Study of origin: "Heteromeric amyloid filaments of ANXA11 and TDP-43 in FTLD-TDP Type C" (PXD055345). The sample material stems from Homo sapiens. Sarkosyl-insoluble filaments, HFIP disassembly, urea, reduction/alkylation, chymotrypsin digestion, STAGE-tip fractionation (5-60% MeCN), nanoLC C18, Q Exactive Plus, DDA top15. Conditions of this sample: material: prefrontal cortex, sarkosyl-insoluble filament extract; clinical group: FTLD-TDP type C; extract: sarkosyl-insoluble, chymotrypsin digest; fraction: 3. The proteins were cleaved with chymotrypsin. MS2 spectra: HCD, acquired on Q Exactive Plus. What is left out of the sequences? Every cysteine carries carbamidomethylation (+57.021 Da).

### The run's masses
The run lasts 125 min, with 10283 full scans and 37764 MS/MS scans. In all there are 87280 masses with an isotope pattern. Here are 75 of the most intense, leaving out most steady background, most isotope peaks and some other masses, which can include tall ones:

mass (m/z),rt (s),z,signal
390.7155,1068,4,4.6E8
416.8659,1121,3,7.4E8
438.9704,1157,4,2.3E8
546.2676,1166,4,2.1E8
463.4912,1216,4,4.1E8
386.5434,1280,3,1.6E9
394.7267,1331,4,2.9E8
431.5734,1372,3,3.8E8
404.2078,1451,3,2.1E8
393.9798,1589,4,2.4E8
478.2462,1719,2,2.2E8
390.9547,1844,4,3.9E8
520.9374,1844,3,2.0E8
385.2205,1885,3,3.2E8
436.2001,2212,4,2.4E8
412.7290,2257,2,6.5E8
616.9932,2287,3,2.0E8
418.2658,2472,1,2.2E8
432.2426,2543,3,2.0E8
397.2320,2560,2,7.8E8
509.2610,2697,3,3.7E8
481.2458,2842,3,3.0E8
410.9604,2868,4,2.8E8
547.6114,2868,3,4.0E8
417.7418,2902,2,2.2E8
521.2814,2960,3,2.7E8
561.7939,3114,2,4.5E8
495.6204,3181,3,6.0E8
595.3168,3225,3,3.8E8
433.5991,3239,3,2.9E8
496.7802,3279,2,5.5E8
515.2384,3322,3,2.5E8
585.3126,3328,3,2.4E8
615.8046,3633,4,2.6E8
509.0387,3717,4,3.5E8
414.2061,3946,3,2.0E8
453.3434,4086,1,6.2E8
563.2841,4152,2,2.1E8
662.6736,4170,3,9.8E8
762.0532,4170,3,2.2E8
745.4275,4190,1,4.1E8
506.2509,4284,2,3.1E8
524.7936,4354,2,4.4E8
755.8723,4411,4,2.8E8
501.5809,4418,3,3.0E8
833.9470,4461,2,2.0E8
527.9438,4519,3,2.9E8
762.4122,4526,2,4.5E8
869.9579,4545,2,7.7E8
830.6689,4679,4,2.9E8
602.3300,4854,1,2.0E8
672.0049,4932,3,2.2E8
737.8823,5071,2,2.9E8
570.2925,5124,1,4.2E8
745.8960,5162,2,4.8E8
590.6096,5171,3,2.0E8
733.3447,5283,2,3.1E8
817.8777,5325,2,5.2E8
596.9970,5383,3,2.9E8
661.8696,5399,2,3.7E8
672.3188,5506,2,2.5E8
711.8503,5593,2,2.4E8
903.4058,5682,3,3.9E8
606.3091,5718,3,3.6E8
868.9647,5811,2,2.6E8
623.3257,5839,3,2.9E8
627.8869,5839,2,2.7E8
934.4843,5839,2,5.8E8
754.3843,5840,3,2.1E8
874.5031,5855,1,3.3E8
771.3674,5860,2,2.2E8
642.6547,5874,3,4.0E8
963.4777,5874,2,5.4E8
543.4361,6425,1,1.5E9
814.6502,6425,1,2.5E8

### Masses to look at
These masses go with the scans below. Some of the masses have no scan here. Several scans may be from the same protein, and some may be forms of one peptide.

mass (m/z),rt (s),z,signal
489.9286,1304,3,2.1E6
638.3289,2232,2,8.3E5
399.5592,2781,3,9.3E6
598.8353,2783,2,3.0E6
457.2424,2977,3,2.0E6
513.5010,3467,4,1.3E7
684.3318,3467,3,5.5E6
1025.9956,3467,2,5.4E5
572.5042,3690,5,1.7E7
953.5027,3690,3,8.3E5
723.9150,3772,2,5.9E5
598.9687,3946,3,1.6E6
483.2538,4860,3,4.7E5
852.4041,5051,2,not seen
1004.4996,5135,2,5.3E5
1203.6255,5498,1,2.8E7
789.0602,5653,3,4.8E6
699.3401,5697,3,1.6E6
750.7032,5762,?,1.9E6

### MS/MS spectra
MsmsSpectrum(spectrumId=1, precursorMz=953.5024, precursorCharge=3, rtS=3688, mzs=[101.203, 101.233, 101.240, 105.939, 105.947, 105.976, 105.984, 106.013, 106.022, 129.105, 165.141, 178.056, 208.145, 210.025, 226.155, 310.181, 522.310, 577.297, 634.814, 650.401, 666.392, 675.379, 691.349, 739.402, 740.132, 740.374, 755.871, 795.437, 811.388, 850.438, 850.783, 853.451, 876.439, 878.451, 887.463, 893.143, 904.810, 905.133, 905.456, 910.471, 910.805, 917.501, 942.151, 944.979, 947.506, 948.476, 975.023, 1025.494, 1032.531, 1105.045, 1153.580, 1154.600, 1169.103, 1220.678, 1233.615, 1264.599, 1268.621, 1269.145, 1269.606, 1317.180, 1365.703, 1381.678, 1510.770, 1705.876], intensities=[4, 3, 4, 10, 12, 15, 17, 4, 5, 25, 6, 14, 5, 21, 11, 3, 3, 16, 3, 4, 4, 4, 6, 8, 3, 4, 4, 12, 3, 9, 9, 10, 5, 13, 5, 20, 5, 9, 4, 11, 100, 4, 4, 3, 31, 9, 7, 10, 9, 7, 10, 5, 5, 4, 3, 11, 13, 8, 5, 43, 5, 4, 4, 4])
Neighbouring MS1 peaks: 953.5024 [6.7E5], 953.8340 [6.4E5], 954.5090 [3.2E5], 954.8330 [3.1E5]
Sequence: KPPAQKSIQEIQELDKDDESLRKY, probability 99%
From: Rho GDP-dissociation inhibitor 1 (ARHGDIA, P52565)
Fragment ions:
208.145	b2-18
226.155	b2
310.181	y2
522.310	b5
577.297	y9^2+
634.814	y10^2+
650.401	b6
666.392	y5
691.349	y11^2+
739.402	b13^2+
755.871	y12^2+
795.437	y6
811.388	y13-17^2+
853.451	b15^2+
876.439	y14^2+
878.451	y22^3+
910.471	y7
910.805	y23^3+
917.501	b16^2+
947.506	parent-18^3+
975.023	b17^2+
1025.494	y8
1032.531	b18^2+
1105.045	y18^2+
1153.580	y9
1169.103	y19^2+
1220.678	b11
1268.621	y10
1317.180	y22^2+
1365.703	y23^2+
1381.678	y11

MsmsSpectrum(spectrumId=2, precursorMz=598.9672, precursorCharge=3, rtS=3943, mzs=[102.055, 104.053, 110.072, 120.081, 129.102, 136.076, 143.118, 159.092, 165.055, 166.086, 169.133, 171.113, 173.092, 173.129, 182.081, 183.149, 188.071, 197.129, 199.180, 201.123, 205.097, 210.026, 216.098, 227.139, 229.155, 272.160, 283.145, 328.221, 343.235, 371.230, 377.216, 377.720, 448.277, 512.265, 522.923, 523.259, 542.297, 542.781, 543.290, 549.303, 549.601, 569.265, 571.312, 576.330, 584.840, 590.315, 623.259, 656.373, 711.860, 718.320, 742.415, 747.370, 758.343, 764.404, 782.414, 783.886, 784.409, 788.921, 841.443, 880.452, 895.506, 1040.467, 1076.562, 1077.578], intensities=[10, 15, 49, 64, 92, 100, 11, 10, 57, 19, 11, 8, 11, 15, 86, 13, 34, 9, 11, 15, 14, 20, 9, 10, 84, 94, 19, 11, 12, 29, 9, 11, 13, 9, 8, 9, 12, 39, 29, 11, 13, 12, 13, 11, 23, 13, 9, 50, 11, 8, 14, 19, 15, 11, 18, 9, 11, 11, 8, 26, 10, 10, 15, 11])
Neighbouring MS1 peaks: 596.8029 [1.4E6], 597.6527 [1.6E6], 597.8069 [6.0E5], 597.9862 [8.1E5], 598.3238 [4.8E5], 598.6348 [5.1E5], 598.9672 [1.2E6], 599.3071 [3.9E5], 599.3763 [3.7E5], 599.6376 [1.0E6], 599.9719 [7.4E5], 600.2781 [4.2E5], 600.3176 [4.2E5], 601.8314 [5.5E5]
Sequence: VANTSNMPVAAREASIY isolated at M+1, probability 90%
From: V-type proton ATPase catalytic subunit A (ATP6V1A, P38606)
Fragment ions:
102.055	immonium E
104.053	immonium M
136.076	immonium Y
143.118	a2
171.113	b2
182.081	y1
569.265	b6-18
718.320	b7
880.452	y8

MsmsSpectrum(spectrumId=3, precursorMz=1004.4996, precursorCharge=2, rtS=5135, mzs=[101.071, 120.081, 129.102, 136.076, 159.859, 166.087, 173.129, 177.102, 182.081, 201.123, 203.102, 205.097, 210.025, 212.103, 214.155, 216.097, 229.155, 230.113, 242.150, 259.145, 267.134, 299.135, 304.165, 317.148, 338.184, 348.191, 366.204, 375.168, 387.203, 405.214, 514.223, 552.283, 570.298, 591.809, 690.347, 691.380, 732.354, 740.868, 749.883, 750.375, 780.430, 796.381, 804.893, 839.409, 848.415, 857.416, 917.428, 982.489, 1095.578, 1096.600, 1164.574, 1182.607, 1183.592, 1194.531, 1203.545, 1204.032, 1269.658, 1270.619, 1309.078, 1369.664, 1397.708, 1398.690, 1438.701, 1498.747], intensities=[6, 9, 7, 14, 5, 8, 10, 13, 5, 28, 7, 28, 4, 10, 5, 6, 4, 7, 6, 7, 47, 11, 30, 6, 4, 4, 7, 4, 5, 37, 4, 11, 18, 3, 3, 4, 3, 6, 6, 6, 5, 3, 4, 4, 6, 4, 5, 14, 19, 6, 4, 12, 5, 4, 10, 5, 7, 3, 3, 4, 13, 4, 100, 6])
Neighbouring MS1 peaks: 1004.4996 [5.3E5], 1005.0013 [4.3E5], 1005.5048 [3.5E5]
Sequence: DGIQRPLSDISSQTQSIY, probability 99%
From: V-type proton ATPase catalytic subunit A (ATP6V1A, P38606)
Fragment ions:
101.071	immonium Q
136.076	immonium Y
182.081	y1
299.135	int SQT-18
317.148	int SQT
552.283	b5-18
570.298	b5
591.809	b11^2+
690.347	b13-18^2+
740.868	b14-18^2+
749.883	b14^2+
780.430	b7
804.893	b15-18^2+
848.415	b16-18^2+
857.416	b16^2+
982.489	b9
1095.578	b10
1182.607	b11
1269.658	b12
1397.708	b13
1438.701	y13
1498.747	b14

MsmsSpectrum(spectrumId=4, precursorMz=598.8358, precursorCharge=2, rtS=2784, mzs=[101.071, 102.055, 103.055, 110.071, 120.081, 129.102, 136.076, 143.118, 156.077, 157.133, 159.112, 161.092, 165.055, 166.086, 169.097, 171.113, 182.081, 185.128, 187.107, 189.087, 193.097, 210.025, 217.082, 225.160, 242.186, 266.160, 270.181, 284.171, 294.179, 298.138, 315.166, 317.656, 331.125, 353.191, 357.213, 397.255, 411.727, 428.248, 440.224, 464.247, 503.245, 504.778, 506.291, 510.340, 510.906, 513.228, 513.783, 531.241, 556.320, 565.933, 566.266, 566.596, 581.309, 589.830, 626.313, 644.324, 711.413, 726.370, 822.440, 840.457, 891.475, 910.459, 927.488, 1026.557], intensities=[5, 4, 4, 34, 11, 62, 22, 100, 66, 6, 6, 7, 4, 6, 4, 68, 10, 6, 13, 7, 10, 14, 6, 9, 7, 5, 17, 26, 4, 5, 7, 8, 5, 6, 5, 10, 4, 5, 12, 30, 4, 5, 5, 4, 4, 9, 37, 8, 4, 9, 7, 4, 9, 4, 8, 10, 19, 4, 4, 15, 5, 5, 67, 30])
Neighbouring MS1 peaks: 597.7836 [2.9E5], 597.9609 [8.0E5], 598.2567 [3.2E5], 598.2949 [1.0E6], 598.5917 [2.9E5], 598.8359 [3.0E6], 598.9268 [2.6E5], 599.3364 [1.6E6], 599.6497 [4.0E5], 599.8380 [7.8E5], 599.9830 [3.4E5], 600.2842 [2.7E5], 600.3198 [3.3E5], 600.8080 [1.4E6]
Sequence: GIVSENSLIKH, probability 99%
From: V-type proton ATPase catalytic subunit A (ATP6V1A, P38606)
Fragment ions:
102.055	immonium E
110.071	immonium H
143.118	a2
156.077	y1
159.112	int VS-28
169.097	int VS-18
171.113	b2
187.107	int VS
189.087	int SE-28
217.082	int SE
242.186	a3
266.160	y2-18
270.181	b3
284.171	y2
315.166	int NSL
331.125	int SEN
357.213	b4
397.255	y3
411.727	y7-18^2+
428.248	int NSLI
464.247	y8^2+
504.778	y9-18^2+
510.340	y4
513.783	y9^2+
589.830	parent-18^2+
711.413	y6
822.440	y7-18
840.457	y7
910.459	y8-17
927.488	y8
1026.557	y9

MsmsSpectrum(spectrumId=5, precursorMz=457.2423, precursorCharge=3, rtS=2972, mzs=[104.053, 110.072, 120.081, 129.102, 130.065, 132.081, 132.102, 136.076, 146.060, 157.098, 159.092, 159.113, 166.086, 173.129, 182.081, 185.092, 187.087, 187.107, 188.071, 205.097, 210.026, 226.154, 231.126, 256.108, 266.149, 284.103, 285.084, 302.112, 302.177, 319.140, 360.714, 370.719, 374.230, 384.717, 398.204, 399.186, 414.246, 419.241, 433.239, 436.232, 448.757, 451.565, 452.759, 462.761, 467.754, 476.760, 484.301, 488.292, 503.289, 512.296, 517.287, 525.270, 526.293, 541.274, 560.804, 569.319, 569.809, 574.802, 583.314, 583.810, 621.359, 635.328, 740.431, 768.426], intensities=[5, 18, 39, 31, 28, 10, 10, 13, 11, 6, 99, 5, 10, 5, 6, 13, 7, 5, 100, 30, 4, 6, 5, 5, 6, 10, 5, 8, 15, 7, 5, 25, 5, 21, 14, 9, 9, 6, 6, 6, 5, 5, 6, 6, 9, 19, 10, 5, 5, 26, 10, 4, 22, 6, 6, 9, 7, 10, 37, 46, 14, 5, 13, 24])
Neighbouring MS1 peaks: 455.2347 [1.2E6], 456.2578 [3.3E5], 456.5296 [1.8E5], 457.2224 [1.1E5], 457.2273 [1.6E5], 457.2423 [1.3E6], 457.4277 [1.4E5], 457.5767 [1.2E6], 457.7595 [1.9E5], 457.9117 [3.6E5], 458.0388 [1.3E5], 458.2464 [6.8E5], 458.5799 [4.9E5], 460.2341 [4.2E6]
Sequence: AQRKHFPSVNW, probability 99%
From: V-type proton ATPase catalytic subunit A (ATP6V1A, P38606)
Fragment ions:
110.072	immonium H
120.081	immonium F
157.098	int PS-28
159.092	immonium W
159.113	int SV-28
185.092	int PS
187.087	y1-18
187.107	int SV
205.097	y1
302.112	y2-17
302.177	b5-18^2+
319.140	y2
384.717	b6^2+
398.204	int PSVN
433.239	b7^2+
451.565	parent-17^3+
467.754	b8-18^2+
476.760	b8^2+
484.301	b4
517.287	b9-18^2+
526.293	b9^2+
574.802	b10-17^2+
583.314	b10^2+
621.359	b5
740.431	a6
768.426	b6

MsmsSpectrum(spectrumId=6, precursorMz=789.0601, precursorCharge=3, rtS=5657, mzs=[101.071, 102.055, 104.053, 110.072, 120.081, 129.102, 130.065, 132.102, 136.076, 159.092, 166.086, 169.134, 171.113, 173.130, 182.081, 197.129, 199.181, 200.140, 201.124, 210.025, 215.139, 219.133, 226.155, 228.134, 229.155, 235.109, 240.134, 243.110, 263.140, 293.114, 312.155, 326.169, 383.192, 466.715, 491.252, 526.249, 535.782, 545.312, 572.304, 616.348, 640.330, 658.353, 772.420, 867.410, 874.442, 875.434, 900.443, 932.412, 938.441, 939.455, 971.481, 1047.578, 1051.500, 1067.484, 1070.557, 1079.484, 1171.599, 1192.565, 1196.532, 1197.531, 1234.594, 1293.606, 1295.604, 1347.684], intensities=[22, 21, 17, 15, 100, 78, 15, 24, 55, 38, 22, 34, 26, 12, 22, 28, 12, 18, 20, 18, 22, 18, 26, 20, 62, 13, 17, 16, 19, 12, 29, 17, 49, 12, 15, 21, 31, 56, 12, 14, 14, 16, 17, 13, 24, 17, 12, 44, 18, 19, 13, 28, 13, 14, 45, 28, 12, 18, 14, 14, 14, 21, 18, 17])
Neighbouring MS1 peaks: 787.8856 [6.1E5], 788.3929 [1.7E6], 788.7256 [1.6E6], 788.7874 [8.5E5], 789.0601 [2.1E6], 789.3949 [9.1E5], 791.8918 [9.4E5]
Sequence: GPRAEEYEFLTPVEEAPKGML isolated at M+2, probability 90%
From: Rho GDP-dissociation inhibitor 1 (ARHGDIA, P52565)
Fragment ions:
102.055	immonium E
104.053	immonium M
120.081	immonium F
132.102	y1
136.076	immonium Y
263.140	y2
326.169	int PVE
466.715	b8^2+
491.252	int EFLT
526.249	int PVEEA
535.782	y10^2+
545.312	y5
616.348	y6
874.442	y8
932.412	b8
1070.557	y10
1079.484	b9
1171.599	y11
1192.565	b10
1293.606	b11

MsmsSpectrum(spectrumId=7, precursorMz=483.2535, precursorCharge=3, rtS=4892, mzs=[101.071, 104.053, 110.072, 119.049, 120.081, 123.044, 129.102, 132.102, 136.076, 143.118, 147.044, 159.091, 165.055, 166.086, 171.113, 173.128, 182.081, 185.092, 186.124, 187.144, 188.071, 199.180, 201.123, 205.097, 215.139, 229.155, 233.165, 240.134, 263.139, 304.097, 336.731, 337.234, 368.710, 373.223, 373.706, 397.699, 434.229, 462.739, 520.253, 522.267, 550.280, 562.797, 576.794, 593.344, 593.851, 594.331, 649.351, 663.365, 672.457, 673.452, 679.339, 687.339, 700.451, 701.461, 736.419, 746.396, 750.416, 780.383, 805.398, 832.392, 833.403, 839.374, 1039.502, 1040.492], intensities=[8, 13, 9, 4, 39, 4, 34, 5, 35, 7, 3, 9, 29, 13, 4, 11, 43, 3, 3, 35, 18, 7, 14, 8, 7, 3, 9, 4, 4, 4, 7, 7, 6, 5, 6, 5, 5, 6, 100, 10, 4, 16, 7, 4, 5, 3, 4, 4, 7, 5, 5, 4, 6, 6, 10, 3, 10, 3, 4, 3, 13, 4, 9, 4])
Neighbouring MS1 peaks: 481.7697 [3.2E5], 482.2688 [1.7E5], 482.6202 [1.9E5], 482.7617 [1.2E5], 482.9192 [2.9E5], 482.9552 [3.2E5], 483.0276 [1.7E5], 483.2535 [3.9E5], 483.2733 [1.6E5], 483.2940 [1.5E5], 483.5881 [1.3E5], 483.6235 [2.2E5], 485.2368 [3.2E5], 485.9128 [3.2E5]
Sequence: SIIREHMGDILY isolated at M+1, probability 99%
From: V-type proton ATPase catalytic subunit A (ATP6V1A, P38606)
Fragment ions:
104.053	immonium M
110.072	immonium H
136.076	immonium Y
173.128	a2
182.081	y1
201.123	b2
304.097	int MGD
368.710	b6^2+
434.229	b7^2+
462.739	b8^2+
520.253	b9^2+
576.794	b10^2+
1039.502	b9

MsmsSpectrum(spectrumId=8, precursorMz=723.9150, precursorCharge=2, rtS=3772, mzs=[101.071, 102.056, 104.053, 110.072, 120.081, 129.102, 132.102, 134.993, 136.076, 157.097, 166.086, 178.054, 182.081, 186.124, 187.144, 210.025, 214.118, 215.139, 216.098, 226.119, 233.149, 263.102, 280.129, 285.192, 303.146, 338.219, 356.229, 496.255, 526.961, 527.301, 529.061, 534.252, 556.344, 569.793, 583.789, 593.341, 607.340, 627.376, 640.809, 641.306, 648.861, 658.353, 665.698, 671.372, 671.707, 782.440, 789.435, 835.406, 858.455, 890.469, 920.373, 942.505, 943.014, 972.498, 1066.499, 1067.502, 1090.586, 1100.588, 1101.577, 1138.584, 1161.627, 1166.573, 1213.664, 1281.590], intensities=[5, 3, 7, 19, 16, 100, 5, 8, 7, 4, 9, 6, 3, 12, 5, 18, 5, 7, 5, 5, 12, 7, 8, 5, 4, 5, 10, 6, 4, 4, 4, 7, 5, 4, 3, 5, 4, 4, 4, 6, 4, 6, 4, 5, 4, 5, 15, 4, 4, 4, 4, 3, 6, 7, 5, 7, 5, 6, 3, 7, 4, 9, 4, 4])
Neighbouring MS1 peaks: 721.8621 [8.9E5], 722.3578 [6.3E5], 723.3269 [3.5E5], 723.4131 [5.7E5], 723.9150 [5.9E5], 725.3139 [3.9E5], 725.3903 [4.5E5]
Sequence: VGKASLAETDKITL isolated at M+1, probability 99%
From: V-type proton ATPase catalytic subunit A (ATP6V1A, P38606)
Fragment ions:
102.056	immonium E
129.102	a2
132.102	y1
157.097	b2
215.139	y2-18
233.149	y2
285.192	b3
338.219	b4-18
356.229	b4
556.344	b6
607.340	b12^2+
627.376	b7
648.861	b13-18^2+
890.469	y8
972.498	b10
1090.586	y10
1100.588	b11
1161.627	y11
1213.664	b12

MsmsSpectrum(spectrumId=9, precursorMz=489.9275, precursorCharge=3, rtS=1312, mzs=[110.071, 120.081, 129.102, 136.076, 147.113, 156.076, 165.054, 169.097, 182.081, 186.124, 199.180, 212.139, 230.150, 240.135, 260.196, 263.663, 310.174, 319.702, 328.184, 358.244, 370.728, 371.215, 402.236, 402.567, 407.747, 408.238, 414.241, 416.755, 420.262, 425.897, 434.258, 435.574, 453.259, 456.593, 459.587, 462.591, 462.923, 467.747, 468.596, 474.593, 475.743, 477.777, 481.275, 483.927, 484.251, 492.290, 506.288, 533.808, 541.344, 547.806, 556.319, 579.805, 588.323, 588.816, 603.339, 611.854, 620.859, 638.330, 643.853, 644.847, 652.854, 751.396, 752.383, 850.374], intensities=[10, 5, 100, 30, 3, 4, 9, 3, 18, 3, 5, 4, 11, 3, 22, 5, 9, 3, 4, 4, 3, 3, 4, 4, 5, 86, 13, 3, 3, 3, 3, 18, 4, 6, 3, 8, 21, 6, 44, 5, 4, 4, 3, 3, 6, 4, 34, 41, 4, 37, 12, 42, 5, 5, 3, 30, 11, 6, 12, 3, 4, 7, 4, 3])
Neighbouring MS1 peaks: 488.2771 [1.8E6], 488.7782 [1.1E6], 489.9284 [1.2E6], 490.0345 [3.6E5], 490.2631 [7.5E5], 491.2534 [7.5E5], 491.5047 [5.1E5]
Sequence: RVNREIVSGM(ox)KY, probability 90%
From: Rho GDP-dissociation inhibitor 1 (ARHGDIA, P52565)
Fragment ions:
120.081	b2-17^2+
136.076	immonium Y
182.081	y1
263.663	b4^2+
310.174	y2
328.184	b5^2+
434.258	b7^2+
468.596	parent-64^3+
477.777	b8^2+
483.927	parent-18^3+
484.251	parent-17^3+
506.288	b9^2+
579.805	b10^2+
638.330	b5-17
643.853	b11^2+

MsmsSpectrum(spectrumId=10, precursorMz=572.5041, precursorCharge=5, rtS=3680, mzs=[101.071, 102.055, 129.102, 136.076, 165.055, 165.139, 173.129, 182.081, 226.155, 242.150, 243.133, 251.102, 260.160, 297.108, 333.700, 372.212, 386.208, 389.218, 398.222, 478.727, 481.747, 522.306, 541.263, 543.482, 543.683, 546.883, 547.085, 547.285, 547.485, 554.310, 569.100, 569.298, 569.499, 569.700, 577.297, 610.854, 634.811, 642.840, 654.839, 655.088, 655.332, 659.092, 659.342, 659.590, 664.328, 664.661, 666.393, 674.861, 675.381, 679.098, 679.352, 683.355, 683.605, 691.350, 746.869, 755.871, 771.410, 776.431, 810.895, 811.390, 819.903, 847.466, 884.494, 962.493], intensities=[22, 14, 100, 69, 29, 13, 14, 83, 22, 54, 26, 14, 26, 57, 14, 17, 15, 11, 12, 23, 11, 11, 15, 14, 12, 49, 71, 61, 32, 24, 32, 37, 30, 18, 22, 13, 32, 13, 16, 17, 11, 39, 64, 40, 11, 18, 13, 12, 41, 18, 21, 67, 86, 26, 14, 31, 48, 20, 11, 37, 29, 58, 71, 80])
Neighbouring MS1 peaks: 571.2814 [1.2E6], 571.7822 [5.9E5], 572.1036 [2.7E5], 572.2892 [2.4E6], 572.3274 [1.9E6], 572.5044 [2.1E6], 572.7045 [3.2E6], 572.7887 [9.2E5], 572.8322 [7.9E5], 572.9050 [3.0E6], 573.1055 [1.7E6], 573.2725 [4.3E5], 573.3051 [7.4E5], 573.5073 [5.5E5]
Same neutral mass as scan 1, at another charge and at about the same time. Recurring here: scan 1's b2, b5, y5, y9^2+, y10^2+, y11^2+ and y12^2+.
Sequence: KPPAQKSIQEIQELDKDDESLRKY, probability 90%
From: Rho GDP-dissociation inhibitor 1 (ARHGDIA, P52565)
Fragment ions:
101.071	immonium Q
102.055	immonium E
136.076	immonium Y
182.081	y1
226.155	b2
333.700	y5^2+
389.218	y6-18^2+
398.222	y6^2+
522.306	b5
546.883	y23^5+
547.085	y23^5+ M+1
547.285	y23^5+ M+2
547.485	y23^5+ M+3
554.310	b10^2+
569.100	parent-17^5+
569.298	parent-17^5+ M+1
569.499	parent-17^5+ M+2
569.700	parent-17^5+ M+3
577.297	y9^2+
610.854	b11^2+
634.811	y10^2+
666.393	y5
691.350	y11^2+
746.869	y12-18^2+
755.871	y12^2+
810.895	y13-18^2+
811.390	y13-17^2+
819.903	y13^2+

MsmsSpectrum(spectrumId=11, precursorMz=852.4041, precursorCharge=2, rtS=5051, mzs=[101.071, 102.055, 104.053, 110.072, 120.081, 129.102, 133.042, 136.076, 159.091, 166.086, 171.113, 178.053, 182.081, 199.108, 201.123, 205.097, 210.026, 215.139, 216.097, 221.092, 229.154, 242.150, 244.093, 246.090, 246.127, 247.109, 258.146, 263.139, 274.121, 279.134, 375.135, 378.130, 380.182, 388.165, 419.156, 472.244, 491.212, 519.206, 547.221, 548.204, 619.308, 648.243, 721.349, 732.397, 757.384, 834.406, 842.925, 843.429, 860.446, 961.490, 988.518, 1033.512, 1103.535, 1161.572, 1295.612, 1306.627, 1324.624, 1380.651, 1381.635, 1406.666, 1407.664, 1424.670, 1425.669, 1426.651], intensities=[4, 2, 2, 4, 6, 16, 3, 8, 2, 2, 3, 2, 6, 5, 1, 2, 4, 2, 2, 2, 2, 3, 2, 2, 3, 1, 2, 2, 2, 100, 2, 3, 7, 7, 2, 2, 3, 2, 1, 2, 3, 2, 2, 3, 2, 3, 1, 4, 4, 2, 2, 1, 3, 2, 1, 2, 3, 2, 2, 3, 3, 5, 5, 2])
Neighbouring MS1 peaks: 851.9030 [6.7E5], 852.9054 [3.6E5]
Sequence: IKDDFLQQN(deam)GYTPY isolated at M+1, probability 90%
From: V-type proton ATPase catalytic subunit A (ATP6V1A, P38606)
Fragment ions:
101.071	immonium Q
120.081	immonium F
136.076	immonium Y
171.113	int TP-28
182.081	y1
199.108	int TP
216.097	int QN(deam)-28
221.092	int GY
242.150	int LQ
244.093	int QN(deam)
279.134	y2
378.130	int DDF
380.182	y3
472.244	b4
491.212	int DDFL
619.308	b5
732.397	b6
843.429	b7-17
860.446	b7
988.518	b8
1103.535	b9
1406.666	b12-18
1407.664	b12-18 M+1
1424.670	b12
1425.669	b12 M+1

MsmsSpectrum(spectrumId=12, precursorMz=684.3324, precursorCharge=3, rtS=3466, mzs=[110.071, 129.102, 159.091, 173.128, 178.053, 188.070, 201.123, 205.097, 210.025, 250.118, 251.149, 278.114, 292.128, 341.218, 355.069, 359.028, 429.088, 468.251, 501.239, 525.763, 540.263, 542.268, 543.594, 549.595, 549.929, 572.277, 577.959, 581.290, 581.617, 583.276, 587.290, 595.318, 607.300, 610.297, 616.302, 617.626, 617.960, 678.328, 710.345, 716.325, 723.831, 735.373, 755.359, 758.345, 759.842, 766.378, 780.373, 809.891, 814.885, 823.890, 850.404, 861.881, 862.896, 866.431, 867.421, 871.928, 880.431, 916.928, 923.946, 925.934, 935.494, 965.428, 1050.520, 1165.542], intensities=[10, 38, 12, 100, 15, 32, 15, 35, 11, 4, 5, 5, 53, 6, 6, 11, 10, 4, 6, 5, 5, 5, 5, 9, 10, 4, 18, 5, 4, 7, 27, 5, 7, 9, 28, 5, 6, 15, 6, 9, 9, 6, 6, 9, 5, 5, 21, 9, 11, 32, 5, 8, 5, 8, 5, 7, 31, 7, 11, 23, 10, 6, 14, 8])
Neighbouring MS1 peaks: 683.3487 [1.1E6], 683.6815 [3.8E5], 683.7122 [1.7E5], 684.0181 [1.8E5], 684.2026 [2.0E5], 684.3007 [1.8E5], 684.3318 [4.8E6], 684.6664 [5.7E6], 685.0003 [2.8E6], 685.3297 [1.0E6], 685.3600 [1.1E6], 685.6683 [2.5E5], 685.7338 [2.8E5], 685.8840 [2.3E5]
Sequence: SIKSRFTDDDKTDHLSW, probability 99%
From: Rho GDP-dissociation inhibitor 1 (ARHGDIA, P52565)
Fragment ions:
110.071	immonium H
159.091	immonium W
173.128	a2
201.123	b2
205.097	y1
251.149	int HL
292.128	y2
468.251	b8^2+
501.239	y8^2+
525.763	b9^2+
542.268	y4
583.276	b10^2+
617.626	y15^3+
617.960	y15^3+ M+1
678.328	parent-18^3+
755.359	b13^2+
758.345	y6
814.885	b14-18^2+
823.890	b14^2+
861.881	y14^2+
880.431	b15^2+
916.928	y15-18^2+
923.946	b16^2+
925.934	y15^2+
935.494	b8
1050.520	b9
1165.542	b10

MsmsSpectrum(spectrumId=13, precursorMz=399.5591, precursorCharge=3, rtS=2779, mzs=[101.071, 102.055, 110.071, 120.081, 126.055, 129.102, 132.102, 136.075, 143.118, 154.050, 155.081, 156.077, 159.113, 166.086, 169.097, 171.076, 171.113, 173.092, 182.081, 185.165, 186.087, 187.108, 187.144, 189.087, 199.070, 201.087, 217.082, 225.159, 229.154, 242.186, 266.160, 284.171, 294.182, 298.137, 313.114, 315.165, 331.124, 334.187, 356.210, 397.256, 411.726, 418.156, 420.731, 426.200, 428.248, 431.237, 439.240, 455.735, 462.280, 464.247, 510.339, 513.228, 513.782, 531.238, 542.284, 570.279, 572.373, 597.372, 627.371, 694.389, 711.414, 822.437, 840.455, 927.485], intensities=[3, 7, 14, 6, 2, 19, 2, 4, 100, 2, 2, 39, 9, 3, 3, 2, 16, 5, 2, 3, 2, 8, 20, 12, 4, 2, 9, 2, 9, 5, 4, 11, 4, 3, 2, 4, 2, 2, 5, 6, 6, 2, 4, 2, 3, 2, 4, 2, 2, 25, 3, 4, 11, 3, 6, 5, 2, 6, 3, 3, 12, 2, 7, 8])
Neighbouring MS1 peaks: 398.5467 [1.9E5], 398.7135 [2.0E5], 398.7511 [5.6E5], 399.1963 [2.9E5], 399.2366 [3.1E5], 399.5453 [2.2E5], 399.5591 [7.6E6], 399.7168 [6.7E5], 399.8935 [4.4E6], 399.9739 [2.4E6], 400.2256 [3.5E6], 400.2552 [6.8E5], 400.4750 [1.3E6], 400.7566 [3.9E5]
The same neutral mass as scan 4, in a different charge state and at about the same time. The peaks in common include scan 4's y2, y3, y4, y6, y7, y8, y8^2+ and y9^2+.
Sequence: GIVSENSLIKH, probability 99%
From: V-type proton ATPase catalytic subunit A (ATP6V1A, P38606)
Fragment ions:
102.055	immonium E
110.071	immonium H
143.118	a2
156.077	y1
159.113	int VS-28
169.097	int VS-18
171.113	b2
187.108	int VS
189.087	int SE-28
199.070	int SE-18
217.082	int SE
242.186	a3
266.160	y2-18
284.171	y2
313.114	int SEN-18
315.165	int NSL
331.124	int SEN
356.210	y6^2+
397.256	y3
411.726	y7-18^2+
418.156	int SENS
420.731	y7^2+
428.248	int NSLI
455.735	y8-17^2+
464.247	y8^2+
510.339	y4
513.782	y9^2+
597.372	y5
694.389	y6-17
711.414	y6
840.455	y7
927.485	y8

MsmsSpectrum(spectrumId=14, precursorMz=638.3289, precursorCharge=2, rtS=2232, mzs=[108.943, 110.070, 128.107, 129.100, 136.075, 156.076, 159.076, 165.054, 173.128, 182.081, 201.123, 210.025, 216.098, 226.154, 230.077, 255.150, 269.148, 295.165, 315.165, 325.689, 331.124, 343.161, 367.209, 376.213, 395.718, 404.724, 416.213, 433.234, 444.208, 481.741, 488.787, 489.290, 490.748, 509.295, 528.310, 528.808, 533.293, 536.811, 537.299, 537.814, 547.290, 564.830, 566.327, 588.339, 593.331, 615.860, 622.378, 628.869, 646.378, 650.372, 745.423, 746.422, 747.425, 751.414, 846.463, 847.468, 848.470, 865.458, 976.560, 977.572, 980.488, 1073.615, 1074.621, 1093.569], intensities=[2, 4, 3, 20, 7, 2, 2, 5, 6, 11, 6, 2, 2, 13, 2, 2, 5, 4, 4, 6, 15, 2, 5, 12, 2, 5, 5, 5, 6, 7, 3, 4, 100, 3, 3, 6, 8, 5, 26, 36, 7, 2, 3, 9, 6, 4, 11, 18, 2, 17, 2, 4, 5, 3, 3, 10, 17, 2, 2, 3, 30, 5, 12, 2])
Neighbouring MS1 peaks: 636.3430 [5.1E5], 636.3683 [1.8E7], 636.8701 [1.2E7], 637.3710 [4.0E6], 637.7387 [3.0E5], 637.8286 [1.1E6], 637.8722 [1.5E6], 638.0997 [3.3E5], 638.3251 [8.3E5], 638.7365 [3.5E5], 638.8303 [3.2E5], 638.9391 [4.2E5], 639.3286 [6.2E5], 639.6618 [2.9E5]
Sequence: RVGSHITGGDIY isolated at M+1, probability 99%
From: V-type proton ATPase catalytic subunit A (ATP6V1A, P38606)
Fragment ions:
110.070	immonium H
136.075	immonium Y
159.076	int TG
182.081	y1
216.098	int TGG
230.077	int GGD
295.165	y2
325.689	b6^2+
331.124	int TGGD
343.161	int GGDI
367.209	b7-18^2+
376.213	b7^2+
395.718	b8-18^2+
404.724	b8^2+
433.234	b9^2+
490.748	b10^2+
547.290	b11^2+
622.378	a6
650.372	b6
751.414	b7
865.458	b9
980.488	b10
1093.569	b11

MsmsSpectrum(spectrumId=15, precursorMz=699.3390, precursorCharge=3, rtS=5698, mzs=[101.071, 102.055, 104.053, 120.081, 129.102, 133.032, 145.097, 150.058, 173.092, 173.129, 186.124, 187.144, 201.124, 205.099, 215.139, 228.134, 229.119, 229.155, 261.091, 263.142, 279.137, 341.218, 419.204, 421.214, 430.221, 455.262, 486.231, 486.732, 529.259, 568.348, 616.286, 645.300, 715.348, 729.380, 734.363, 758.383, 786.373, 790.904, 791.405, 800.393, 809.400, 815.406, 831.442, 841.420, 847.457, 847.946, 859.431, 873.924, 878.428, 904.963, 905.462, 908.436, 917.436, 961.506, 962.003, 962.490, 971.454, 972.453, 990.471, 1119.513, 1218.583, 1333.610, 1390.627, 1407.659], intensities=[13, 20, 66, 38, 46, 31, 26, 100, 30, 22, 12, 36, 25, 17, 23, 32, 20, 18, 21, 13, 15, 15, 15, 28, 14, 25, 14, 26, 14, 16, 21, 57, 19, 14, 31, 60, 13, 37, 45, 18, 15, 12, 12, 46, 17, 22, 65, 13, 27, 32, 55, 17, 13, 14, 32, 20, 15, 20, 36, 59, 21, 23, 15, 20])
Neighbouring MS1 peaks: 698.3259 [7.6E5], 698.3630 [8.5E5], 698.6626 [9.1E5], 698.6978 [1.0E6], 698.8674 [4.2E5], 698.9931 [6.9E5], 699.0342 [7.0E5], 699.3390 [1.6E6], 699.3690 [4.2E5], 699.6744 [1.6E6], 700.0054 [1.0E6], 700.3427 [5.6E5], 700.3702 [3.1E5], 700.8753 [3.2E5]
Sequence: RDFPELTMEVDGKVESIM, probability 99%
From: V-type proton ATPase catalytic subunit A (ATP6V1A, P38606)
Fragment ions:
102.055	immonium E
104.053	immonium M
120.081	immonium F
150.058	y1
173.129	int SI-28
186.124	int GK
187.144	int LT-28
201.124	int SI
215.139	int LT
229.119	int EV
261.091	int ME
263.142	y2
419.204	b3
421.214	b7-18^2+
430.221	b7^2+
486.732	b8-18^2+
645.300	b5
758.383	b6
800.393	b14-18^2+
809.400	b14^2+
841.420	b7-18
859.431	b7
873.924	b15^2+
878.428	y8
908.436	b16-18^2+
917.436	b16^2+
972.453	b8-18
990.471	b8
1119.513	b9
1218.583	b10
1333.610	b11
1390.627	b12

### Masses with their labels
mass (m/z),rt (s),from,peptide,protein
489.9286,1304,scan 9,RVNREIVSGM(ox)KY,ARHGDIA
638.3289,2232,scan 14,RVGSHITGGDIY isolated at M+1,ATP6V1A
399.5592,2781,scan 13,GIVSENSLIKH,ATP6V1A
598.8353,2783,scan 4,GIVSENSLIKH,ATP6V1A
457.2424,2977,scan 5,AQRKHFPSVNW,ATP6V1A
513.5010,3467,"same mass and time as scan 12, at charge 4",SIKSRFTDDDKTDHLSW,ARHGDIA
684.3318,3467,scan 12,SIKSRFTDDDKTDHLSW,ARHGDIA
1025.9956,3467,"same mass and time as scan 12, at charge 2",SIKSRFTDDDKTDHLSW,ARHGDIA
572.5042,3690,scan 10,KPPAQKSIQEIQELDKDDESLRKY,ARHGDIA
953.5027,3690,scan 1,KPPAQKSIQEIQELDKDDESLRKY,ARHGDIA
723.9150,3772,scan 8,VGKASLAETDKITL isolated at M+1,ATP6V1A
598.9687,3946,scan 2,VANTSNMPVAAREASIY isolated at M+1,ATP6V1A
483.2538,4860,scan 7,SIIREHMGDILY isolated at M+1,ATP6V1A
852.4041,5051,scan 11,IKDDFLQQN(deam)GYTPY isolated at M+1,ATP6V1A
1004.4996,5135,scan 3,DGIQRPLSDISSQTQSIY,ATP6V1A
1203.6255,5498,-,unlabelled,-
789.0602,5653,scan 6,GPRAEEYEFLTPVEEAPKGML isolated at M+2,ARHGDIA
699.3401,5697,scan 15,RDFPELTMEVDGKVESIM,ATP6V1A
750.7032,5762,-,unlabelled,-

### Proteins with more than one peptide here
- Scans 1, 6, 9, 10 and 12: 4 peptides of Rho GDP-dissociation inhibitor 1 (ARHGDIA, P52565). These scans cover residues 28-51, 117-128, 150-170 and 176-192 of its 204 residues.
- Scans 2, 3, 4, 5, 7, 8, 11, 13, 14 and 15: 9 peptides of V-type proton ATPase catalytic subunit A (ATP6V1A, P38606). These scans cover residues 100-117, 142-164, 289-306, 312-328, 440-450, 496-509, 515-528 and 568-579 of its 617 residues.